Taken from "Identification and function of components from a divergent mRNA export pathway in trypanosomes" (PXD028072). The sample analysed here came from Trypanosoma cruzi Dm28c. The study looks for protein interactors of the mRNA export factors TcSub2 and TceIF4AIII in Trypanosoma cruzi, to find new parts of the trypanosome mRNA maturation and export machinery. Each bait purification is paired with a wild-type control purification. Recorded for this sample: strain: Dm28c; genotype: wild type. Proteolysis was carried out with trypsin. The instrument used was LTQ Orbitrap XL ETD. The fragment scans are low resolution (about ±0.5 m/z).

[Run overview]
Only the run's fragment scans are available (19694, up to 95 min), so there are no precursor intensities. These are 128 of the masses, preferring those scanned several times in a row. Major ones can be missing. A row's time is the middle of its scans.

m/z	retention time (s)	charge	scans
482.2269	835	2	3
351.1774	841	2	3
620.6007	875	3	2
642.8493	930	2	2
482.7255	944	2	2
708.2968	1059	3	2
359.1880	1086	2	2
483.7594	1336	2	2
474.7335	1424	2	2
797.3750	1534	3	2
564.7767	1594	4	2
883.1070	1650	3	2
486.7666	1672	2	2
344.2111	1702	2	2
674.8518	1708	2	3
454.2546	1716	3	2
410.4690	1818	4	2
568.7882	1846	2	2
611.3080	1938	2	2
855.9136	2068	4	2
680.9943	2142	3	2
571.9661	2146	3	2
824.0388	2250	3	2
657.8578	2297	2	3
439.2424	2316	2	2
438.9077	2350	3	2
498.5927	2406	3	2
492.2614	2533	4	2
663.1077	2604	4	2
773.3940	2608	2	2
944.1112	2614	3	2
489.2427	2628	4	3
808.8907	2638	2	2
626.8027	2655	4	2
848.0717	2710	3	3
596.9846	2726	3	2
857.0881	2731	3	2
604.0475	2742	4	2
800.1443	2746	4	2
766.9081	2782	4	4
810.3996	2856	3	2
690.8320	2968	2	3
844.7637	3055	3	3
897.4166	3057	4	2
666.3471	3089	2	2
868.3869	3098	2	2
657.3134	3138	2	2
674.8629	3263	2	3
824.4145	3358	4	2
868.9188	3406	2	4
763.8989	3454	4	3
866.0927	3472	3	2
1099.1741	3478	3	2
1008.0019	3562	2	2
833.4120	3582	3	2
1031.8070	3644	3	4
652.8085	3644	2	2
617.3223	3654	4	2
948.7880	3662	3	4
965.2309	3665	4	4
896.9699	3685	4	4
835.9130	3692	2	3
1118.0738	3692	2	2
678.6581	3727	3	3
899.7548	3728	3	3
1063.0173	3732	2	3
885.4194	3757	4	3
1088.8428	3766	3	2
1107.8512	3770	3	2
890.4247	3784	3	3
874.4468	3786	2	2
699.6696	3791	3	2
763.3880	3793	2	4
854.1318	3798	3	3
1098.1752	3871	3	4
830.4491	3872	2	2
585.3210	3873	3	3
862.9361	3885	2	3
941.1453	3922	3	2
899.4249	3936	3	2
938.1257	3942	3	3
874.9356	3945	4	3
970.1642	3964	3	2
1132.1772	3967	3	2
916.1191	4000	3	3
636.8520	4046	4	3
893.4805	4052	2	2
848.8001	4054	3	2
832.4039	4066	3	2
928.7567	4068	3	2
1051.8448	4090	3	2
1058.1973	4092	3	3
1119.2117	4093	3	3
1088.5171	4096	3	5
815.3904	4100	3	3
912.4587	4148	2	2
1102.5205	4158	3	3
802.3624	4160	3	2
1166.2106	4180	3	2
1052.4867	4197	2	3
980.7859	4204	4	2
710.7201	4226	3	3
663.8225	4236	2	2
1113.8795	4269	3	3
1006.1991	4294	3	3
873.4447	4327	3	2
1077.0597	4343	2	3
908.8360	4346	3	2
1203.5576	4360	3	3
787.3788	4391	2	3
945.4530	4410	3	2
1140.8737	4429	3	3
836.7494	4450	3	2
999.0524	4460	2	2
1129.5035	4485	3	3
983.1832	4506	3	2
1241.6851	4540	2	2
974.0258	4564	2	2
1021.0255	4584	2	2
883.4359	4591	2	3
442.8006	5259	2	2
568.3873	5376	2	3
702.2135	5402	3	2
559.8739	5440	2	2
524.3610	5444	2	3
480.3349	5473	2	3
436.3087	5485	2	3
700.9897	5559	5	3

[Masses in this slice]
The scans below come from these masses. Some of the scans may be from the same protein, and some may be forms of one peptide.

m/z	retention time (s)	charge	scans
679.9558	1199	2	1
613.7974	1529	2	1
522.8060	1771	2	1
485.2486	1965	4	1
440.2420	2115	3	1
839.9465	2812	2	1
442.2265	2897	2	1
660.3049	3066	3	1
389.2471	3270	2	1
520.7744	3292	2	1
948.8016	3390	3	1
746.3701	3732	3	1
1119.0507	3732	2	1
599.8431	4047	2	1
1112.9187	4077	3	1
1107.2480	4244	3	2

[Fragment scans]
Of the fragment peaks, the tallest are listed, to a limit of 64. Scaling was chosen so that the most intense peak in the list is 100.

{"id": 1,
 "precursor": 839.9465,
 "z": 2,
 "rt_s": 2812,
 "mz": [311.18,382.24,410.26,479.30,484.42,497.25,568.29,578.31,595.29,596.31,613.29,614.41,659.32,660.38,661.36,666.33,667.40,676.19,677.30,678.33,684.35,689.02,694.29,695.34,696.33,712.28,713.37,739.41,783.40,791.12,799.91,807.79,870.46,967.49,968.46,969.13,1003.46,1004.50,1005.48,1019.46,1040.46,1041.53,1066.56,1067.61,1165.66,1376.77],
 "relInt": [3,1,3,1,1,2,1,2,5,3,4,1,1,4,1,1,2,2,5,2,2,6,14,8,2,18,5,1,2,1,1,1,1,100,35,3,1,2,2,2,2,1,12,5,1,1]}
Best candidate: SGASPNVVPPISANVGGR [probable]
Protein: RNA-binding protein (TCDM_02352, V5BM16)
Ion assignments: [(497.25, "b6-NH3"), (595.29, "b7-H2O"), (613.29, "b7"), (614.41, "b7 iso1"), (660.38, "y7"), (661.36, "y7 iso1"), (684.35, "a8"), (689.02, "y14²⁺"), (694.29, "b8-H2O"), (712.28, "b8"), (713.37, "b8 iso1"), (967.49, "y10"), (968.46, "y10 iso1"), (1019.46, "b11"), (1066.56, "y11"), (1067.61, "y11 iso1")]

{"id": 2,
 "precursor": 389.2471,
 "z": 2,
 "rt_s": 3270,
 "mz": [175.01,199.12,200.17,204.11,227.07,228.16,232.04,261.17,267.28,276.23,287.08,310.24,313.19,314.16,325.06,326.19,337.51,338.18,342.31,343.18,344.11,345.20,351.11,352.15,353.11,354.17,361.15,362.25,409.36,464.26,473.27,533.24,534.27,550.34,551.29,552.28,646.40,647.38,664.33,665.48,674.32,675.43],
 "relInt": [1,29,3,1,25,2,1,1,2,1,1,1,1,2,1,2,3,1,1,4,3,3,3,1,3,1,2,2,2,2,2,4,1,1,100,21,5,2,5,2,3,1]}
Best candidate: LLSLFGK [secure]
Protein: Lipophosphoglycan biosynthetic protein (TCDM_03038, V5BKG0)
Ion assignments: [(199.12, "a2"), (227.07, "b2"), (351.11, "y3"), (464.26, "y4"), (533.24, "y5-H2O"), (551.29, "y5"), (552.28, "y5 iso1"), (646.40, "y6-H2O"), (664.33, "y6"), (665.48, "y6 iso1")]

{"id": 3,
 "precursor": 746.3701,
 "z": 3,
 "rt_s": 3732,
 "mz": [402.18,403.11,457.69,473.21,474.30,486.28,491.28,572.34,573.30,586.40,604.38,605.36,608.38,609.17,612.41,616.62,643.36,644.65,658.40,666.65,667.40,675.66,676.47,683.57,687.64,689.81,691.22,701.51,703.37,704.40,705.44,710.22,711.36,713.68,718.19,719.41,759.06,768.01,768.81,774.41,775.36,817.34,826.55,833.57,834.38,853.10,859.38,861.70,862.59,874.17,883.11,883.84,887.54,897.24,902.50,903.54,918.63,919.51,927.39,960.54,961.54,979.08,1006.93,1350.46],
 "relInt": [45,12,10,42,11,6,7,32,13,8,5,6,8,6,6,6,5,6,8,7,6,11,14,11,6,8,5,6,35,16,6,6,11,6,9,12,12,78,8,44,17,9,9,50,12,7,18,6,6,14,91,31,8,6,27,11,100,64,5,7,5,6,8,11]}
Best candidate: ITGAGGEC(cam)LTFDQLAMVAPTGK [secure]
Protein: Large ribosomal subunit protein eL18 (RPL18, Q4DZP2)
Ion assignments: [(402.18, "y4"), (403.11, "y4 iso1"), (473.21, "y5"), (474.30, "y5 iso1"), (572.34, "y6"), (573.30, "y6 iso1"), (586.40, "b7"), (675.66, "b13²⁺"), (689.81, "y13²⁺"), (703.37, "y7"), (704.40, "y7 iso1"), (759.06, "b15-H2O²⁺"), (768.01, "b15²⁺"), (774.41, "y8"), (775.36, "y8 iso1"), (826.55, "y15²⁺"), (833.57, "b16²⁺"), (859.38, "b9"), (874.17, "b17-H2O²⁺"), (883.11, "b17²⁺"), (887.54, "y9"), (918.63, "b18²⁺"), (960.54, "b10"), (1350.46, "b13")]

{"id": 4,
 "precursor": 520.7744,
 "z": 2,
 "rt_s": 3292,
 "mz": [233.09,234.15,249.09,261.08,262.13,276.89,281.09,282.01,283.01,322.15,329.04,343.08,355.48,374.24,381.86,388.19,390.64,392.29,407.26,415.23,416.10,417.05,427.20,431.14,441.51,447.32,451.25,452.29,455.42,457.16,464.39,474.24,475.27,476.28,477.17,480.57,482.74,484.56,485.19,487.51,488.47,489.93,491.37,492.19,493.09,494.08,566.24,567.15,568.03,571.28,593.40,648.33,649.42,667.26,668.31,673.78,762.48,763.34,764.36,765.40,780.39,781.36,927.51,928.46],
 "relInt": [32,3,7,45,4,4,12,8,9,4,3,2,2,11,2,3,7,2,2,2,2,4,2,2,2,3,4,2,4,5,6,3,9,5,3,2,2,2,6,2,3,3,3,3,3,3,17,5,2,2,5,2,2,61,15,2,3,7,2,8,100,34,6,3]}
Best candidate: IFITDEFR [secure]
Protein: Lipophosphoglycan biosynthetic protein (TCDM_03038, V5BKG0)
Ion assignments: [(233.09, "a2"), (261.08, "b2"), (322.15, "y2"), (374.24, "b3"), (390.64, "y6²⁺"), (447.32, "a4"), (451.25, "y3"), (475.27, "b4"), (566.24, "y4"), (567.15, "y4 iso1"), (667.26, "y5"), (668.31, "y5 iso1"), (763.34, "y6-NH3"), (764.36, "y6-NH3 iso1"), (780.39, "y6"), (781.36, "y6 iso1"), (927.51, "y7"), (928.46, "y7 iso1")]

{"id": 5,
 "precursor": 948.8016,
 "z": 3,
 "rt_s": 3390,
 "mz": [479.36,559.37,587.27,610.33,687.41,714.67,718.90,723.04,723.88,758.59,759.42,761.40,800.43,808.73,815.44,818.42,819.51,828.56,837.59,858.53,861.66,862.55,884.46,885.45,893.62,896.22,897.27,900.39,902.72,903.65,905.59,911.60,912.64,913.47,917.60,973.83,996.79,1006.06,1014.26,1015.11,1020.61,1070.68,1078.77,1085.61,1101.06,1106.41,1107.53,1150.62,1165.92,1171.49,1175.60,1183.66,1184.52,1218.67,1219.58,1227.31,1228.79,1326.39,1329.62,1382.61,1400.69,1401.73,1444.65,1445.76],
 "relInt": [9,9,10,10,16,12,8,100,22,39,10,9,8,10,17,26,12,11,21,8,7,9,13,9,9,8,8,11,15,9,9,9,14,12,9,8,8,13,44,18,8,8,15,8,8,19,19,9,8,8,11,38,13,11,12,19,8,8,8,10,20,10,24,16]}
Best candidate: DLYSPLEQPQGTAPQLYQQQQQQR [secure]
Protein: RNA-binding protein (TCDM_02352, V5BM16)
Ion assignments: [(479.36, "b4"), (559.37, "y4"), (610.33, "y9²⁺"), (687.41, "y5"), (723.04, "y11²⁺"), (758.59, "y12²⁺"), (815.44, "y6"), (818.42, "b7"), (819.51, "b7 iso1"), (828.56, "y14-H2O²⁺"), (837.59, "y14²⁺"), (1014.26, "y17²⁺"), (1070.68, "b19-H2O²⁺"), (1078.77, "y18²⁺"), (1106.41, "y8"), (1171.49, "b10"), (1183.66, "y20²⁺"), (1219.58, "y9"), (1227.31, "y21²⁺"), (1228.79, "b11"), (1329.62, "b12"), (1400.69, "b13"), (1401.73, "b13 iso1"), (1444.65, "y11"), (1445.76, "y11 iso1")]

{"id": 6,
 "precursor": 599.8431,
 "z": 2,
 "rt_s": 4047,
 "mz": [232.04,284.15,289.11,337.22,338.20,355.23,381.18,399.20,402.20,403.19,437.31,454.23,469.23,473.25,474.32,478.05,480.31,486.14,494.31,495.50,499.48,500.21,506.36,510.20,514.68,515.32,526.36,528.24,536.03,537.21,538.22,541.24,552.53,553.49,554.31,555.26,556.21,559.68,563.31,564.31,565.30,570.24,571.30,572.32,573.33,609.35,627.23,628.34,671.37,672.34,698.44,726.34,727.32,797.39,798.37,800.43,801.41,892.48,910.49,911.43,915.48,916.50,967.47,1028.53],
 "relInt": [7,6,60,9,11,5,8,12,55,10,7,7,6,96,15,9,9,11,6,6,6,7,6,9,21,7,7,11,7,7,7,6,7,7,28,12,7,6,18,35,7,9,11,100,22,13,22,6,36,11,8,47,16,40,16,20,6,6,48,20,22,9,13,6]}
Best candidate: GLLDEVVALGGR [secure]
Protein: Uncharacterized protein (TCDM_03157, V5DKS4)
Ion assignments: [(232.04, "y2"), (284.15, "b3"), (289.11, "y3"), (381.18, "b4-H2O"), (399.20, "b4"), (402.20, "y4"), (403.19, "y4 iso1"), (473.25, "y5"), (474.32, "y5 iso1"), (500.21, "a5"), (510.20, "b5-H2O"), (514.68, "y10²⁺"), (528.24, "b5"), (554.31, "y6-H2O"), (571.30, "y11²⁺"), (572.32, "y6"), (573.33, "y6 iso1"), (609.35, "b6-H2O"), (627.23, "b6"), (628.34, "b6 iso1"), (671.37, "y7"), (672.34, "y7 iso1"), (698.44, "a7"), (726.34, "b7"), (727.32, "b7 iso1"), (797.39, "b8"), (798.37, "b8 iso1"), (800.43, "y8"), (801.41, "y8 iso1"), (892.48, "b9-H2O"), (910.49, "b9"), (911.43, "b9 iso1"), (915.48, "y9"), (916.50, "y9 iso1"), (967.47, "b10"), (1028.53, "y10")]

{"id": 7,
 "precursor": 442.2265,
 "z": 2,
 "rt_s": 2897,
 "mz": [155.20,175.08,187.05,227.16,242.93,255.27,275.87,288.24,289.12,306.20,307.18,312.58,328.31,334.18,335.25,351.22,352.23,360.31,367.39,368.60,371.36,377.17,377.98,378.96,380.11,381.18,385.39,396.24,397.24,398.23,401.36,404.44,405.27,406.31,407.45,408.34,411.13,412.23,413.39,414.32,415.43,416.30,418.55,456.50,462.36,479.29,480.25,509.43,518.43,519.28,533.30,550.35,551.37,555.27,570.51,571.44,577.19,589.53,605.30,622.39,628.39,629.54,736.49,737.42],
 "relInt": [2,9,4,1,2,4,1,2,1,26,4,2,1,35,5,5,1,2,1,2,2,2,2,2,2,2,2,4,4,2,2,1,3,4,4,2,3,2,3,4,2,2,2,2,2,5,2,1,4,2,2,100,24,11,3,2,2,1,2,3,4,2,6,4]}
Best candidate: FWAQFGK [secure]
Protein: Lipophosphoglycan biosynthetic protein (TCDM_03038, V5BKG0)
Ion assignments: [(306.20, "a2"), (334.18, "b2"), (351.22, "y3"), (352.23, "y3 iso1"), (405.27, "b3"), (479.29, "y4"), (480.25, "y4 iso1"), (550.35, "y5"), (551.37, "y5 iso1"), (736.49, "y6"), (737.42, "b6")]

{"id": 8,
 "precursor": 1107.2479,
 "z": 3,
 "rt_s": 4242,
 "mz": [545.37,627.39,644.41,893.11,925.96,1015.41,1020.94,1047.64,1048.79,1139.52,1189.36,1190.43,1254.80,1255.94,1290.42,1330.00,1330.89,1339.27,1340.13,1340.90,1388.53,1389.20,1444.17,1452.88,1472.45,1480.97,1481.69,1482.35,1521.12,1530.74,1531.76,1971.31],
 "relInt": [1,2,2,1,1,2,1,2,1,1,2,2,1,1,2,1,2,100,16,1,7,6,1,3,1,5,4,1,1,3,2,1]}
Best candidate: LFVGQVPAMTTEEQLRPVFEPYGELLEVK [probable]
Protein: RNA-binding protein (TCDM_02352, V5BM16)
Ion assignments: [(545.37, "b5"), (644.41, "b6"), (1388.53, "y24²⁺"), (1480.97, "y26²⁺"), (1530.74, "y27²⁺")]

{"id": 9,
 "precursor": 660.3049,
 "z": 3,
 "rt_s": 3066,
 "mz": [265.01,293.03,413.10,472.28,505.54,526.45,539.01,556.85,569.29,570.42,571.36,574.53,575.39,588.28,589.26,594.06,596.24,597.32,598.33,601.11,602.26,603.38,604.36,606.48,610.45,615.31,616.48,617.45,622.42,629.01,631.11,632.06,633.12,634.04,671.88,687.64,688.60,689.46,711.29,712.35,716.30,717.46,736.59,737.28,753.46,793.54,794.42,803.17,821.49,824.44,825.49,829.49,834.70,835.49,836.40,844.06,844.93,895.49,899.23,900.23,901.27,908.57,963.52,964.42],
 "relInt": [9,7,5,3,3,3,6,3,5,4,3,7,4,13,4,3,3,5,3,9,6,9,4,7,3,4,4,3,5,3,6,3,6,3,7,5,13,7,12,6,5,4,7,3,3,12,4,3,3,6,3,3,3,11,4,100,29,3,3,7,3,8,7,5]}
Best candidate: YETNEMAMNAINALHEK [secure]
Protein: RNA-binding protein (TCDM_02352, V5BM16)
Ion assignments: [(265.01, "a2"), (293.03, "b2"), (413.10, "y3"), (597.32, "y5"), (711.29, "y6"), (712.35, "y6 iso1"), (793.54, "y14²⁺"), (824.44, "y7"), (825.49, "y7 iso1"), (844.06, "y15²⁺"), (895.49, "y8"), (908.57, "y16²⁺")]

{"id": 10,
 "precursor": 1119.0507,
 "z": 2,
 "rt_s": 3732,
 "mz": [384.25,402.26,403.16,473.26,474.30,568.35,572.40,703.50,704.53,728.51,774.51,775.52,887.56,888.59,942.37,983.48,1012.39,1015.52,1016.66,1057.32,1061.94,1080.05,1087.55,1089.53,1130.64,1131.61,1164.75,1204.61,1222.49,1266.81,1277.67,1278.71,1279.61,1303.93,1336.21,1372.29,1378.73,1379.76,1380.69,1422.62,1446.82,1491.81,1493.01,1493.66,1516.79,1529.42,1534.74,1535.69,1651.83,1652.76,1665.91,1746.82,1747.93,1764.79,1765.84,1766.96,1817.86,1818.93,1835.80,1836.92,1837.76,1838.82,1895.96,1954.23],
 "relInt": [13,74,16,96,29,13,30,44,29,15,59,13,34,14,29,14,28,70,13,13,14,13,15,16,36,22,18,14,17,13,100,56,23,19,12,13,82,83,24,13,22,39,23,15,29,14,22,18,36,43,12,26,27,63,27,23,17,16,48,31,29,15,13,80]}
The same neutral mass as scan 3, at another charge and at about the same time. Recurring here: that scan's y4, y5, y6, y7, y8 and y9.
Best candidate: ITGAGGEC(cam)LTFDQLAMVAPTGK [secure]
Protein: Large ribosomal subunit protein eL18 (RPL18, Q4DZP2)
Ion assignments: [(384.25, "y4-H2O"), (402.26, "y4"), (403.16, "y4 iso1"), (473.26, "y5"), (474.30, "y5 iso1"), (568.35, "b7-H2O"), (572.40, "y6"), (703.50, "y7"), (774.51, "y8"), (775.52, "y8 iso1"), (887.56, "y9"), (888.59, "y9 iso1"), (942.37, "b10-H2O"), (983.48, "y19²⁺"), (1015.52, "y10"), (1016.66, "y10 iso1"), (1089.53, "b11-H2O"), (1130.64, "y11"), (1131.61, "y11 iso1"), (1204.61, "b12-H2O"), (1222.49, "b12"), (1277.67, "y12"), (1278.71, "y12 iso1"), (1378.73, "y13"), (1379.76, "y13 iso1"), (1491.81, "y14"), (1493.01, "y14 iso1"), (1516.79, "b15-H2O"), (1534.74, "b15"), (1535.69, "b15 iso1"), (1651.83, "y15"), (1652.76, "y15 iso1"), (1665.91, "b16"), (1746.82, "b17-H2O"), (1747.93, "b17-H2O iso1"), (1764.79, "b17"), (1765.84, "b17 iso1"), (1817.86, "b18-H2O"), (1818.93, "b18-H2O iso1"), (1835.80, "b18"), (1836.92, "b18 iso1")]

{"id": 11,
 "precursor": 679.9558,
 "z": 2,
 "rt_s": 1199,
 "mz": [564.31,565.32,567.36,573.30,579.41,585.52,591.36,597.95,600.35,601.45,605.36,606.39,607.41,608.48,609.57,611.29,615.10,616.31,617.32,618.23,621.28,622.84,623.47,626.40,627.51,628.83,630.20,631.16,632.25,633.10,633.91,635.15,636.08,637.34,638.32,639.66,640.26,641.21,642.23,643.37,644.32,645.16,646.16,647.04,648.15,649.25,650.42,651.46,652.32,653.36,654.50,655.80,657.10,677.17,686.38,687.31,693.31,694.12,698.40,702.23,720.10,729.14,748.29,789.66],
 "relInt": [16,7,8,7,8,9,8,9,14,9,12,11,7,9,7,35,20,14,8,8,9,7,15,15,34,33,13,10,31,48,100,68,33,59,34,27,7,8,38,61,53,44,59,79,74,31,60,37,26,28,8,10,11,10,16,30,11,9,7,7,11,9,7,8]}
Best candidate: unassigned

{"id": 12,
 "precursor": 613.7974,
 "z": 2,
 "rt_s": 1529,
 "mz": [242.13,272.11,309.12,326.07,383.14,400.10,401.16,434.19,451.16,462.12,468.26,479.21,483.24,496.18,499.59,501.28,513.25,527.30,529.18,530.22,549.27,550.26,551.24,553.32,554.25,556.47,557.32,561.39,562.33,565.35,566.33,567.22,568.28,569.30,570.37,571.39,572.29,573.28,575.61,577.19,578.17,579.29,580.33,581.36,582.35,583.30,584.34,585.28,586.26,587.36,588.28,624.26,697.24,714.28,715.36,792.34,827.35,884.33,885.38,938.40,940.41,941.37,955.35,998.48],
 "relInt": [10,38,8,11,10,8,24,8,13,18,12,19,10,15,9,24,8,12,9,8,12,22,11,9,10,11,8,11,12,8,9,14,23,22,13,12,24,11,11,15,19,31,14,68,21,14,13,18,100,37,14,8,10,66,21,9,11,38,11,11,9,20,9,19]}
Best candidate: NNNGLQGQEPR [secure]
Protein: RNA-binding protein (TCDM_02352, V5BM16)
Ion assignments: [(272.11, "y2"), (326.07, "b3-NH3"), (383.14, "b4-NH3 or y3-H2O"), (400.10, "b4"), (401.16, "y3"), (496.18, "b5-NH3"), (513.25, "b5"), (529.18, "y4"), (568.28, "y5-H2O"), (586.26, "y5"), (587.36, "y5 iso1"), (624.26, "b6-NH3"), (697.24, "y6-NH3"), (714.28, "y6"), (715.36, "y6 iso1"), (827.35, "y7"), (884.33, "y8"), (885.38, "y8 iso1"), (938.40, "b9-NH3"), (955.35, "b9"), (998.48, "y9")]

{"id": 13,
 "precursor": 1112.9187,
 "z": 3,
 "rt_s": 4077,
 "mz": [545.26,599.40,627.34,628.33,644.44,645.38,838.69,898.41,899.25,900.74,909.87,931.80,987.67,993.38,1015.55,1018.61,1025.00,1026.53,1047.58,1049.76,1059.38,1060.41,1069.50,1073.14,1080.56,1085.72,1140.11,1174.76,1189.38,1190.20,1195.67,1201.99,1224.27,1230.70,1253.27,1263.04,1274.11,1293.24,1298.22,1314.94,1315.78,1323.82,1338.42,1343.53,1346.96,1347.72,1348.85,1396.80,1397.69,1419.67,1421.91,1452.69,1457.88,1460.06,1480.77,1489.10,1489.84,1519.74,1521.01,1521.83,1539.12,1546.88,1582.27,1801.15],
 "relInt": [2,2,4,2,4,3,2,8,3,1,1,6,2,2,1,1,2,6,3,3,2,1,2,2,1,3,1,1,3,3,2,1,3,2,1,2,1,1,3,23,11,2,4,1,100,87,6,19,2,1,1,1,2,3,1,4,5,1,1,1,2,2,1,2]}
Best candidate: LFVGQVPAM(ox)TTEEQLRPVFEPYGELLEVK as its M+1 isotope [probable]
Protein: RNA-binding protein (TCDM_02352, V5BM16)
Ion assignments: [(627.34, "b6-NH3"), (628.33, "b6-NH3 iso1"), (644.44, "b6"), (838.69, "y14²⁺"), (898.41, "y23³⁺"), (1047.58, "y9"), (1189.38, "y20²⁺"), (1298.22, "y22²⁺"), (1323.82, "y11"), (1346.96, "y23²⁺"), (1489.10, "y26²⁺")]

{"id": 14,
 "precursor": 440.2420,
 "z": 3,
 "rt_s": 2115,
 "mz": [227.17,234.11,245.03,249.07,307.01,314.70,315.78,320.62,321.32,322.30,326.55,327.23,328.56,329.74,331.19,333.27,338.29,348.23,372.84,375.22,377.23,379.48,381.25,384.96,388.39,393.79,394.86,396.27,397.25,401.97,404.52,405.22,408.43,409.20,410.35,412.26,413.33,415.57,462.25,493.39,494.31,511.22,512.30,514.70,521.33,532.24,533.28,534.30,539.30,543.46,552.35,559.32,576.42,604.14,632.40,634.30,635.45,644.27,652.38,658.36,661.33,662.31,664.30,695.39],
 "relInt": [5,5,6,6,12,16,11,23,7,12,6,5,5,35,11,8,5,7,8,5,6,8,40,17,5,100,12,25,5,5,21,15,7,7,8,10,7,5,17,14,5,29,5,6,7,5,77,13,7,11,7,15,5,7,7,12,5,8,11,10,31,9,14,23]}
Best candidate: GRPISFQAEVSK [secure]
Protein: Lipophosphoglycan biosynthetic protein (TCDM_03038, V5BKG0)
Ion assignments: [(234.11, "y2"), (329.74, "b6²⁺"), (331.19, "y6²⁺"), (333.27, "y3"), (393.79, "b7²⁺"), (462.25, "y4"), (511.22, "b5"), (512.30, "b5 iso1"), (533.28, "y5"), (534.30, "y5 iso1"), (543.46, "b10²⁺"), (658.36, "b6"), (661.33, "y6"), (662.31, "y6 iso1")]

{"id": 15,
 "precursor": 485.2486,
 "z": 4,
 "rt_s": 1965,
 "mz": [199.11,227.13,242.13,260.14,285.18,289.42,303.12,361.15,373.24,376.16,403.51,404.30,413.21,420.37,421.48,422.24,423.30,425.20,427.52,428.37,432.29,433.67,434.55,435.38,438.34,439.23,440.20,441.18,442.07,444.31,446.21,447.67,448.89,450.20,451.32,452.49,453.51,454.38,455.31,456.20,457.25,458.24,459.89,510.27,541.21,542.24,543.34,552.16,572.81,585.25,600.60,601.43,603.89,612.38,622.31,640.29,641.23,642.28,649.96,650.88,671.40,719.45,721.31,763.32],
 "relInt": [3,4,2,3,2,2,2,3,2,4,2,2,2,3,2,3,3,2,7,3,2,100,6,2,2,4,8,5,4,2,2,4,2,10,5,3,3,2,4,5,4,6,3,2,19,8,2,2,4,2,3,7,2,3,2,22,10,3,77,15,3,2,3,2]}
Best candidate: HFGAAGVPGSHAKPFTSNR [secure]
Protein: Large ribosomal subunit protein eL18 (RPL18, Q4DZP2)
Ion assignments: [(285.18, "b2"), (376.16, "y3"), (413.21, "b4"), (433.67, "y12³⁺"), (541.21, "b6"), (542.24, "b6 iso1"), (640.29, "b7"), (641.23, "b7 iso1"), (649.96, "y12²⁺"), (721.31, "y6")]

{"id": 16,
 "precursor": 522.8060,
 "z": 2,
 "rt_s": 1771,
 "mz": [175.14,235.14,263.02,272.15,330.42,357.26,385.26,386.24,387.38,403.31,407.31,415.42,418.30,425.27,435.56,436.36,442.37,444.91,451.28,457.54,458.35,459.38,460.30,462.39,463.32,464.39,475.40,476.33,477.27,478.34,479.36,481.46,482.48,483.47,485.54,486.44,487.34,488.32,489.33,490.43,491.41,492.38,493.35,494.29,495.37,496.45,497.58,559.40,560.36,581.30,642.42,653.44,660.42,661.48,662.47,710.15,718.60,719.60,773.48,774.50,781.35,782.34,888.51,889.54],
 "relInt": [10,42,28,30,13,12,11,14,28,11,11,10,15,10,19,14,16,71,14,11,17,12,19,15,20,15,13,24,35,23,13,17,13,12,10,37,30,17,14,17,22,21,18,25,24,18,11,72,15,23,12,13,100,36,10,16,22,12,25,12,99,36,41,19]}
Best candidate: GVDLTGVQKK [secure]
Protein: Large ribosomal subunit protein eL18 (RPL18, Q4DZP2)
Ion assignments: [(272.15, "b3"), (357.26, "a4"), (385.26, "b4"), (386.24, "y3-NH3"), (387.38, "y7²⁺"), (403.31, "y3"), (444.91, "y8²⁺"), (494.29, "y9²⁺"), (559.40, "y5"), (560.36, "y5 iso1"), (642.42, "b7 or y6-H2O"), (660.42, "y6"), (661.48, "y6 iso1"), (773.48, "y7"), (774.50, "y7 iso1"), (888.51, "y8"), (889.54, "y8 iso1")]

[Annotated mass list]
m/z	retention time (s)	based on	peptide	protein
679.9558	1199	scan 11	unassigned	-
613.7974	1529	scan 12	NNNGLQGQEPR	RNA-binding protein (V5BM16)
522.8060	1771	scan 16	GVDLTGVQKK	RPL18
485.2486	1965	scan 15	HFGAAGVPGSHAKPFTSNR	RPL18
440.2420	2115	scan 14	GRPISFQAEVSK	Lipophosphoglycan biosynthetic protein (V5BKG0)
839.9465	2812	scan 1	SGASPNVVPPISANVGGR	RNA-binding protein (V5BM16)
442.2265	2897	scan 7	FWAQFGK	Lipophosphoglycan biosynthetic protein (V5BKG0)
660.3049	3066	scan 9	YETNEMAMNAINALHEK	RNA-binding protein (V5BM16)
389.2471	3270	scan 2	LLSLFGK	Lipophosphoglycan biosynthetic protein (V5BKG0)
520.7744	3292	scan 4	IFITDEFR	Lipophosphoglycan biosynthetic protein (V5BKG0)
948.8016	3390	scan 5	DLYSPLEQPQGTAPQLYQQQQQQR	RNA-binding protein (V5BM16)
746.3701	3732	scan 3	ITGAGGEC(cam)LTFDQLAMVAPTGK	RPL18
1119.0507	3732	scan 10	ITGAGGEC(cam)LTFDQLAMVAPTGK	RPL18
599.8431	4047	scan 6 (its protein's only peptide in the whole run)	GLLDEVVALGGR	Uncharacterized protein (V5DKS4) (rests on one peptide)
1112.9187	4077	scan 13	LFVGQVPAM(ox)TTEEQLRPVFEPYGELLEVK as its M+1 isotope	RNA-binding protein (V5BM16)
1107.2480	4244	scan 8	LFVGQVPAMTTEEQLRPVFEPYGELLEVK	RNA-binding protein (V5BM16)

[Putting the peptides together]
- Scans 1, 5, 8, 9, 12 and 13: 5 peptides of RNA-binding protein (TCDM_02352, V5BM16). These scans cover residues 82-110, 127-143, 203-220, 259-282 and 358-368 of its 382 residues.
- Scans 2, 4, 7 and 14: 4 peptides of Lipophosphoglycan biosynthetic protein (TCDM_03038, V5BKG0). These scans cover residues 35-46, 332-339, 436-442 and 575-581 of its 762 residues.
- Scans 3, 10, 15 and 16: 3 peptides of Large ribosomal subunit protein eL18 (RPL18, Q4DZP2). These scans cover residues 2-11, 120-141 and 158-176 of its 193 residues.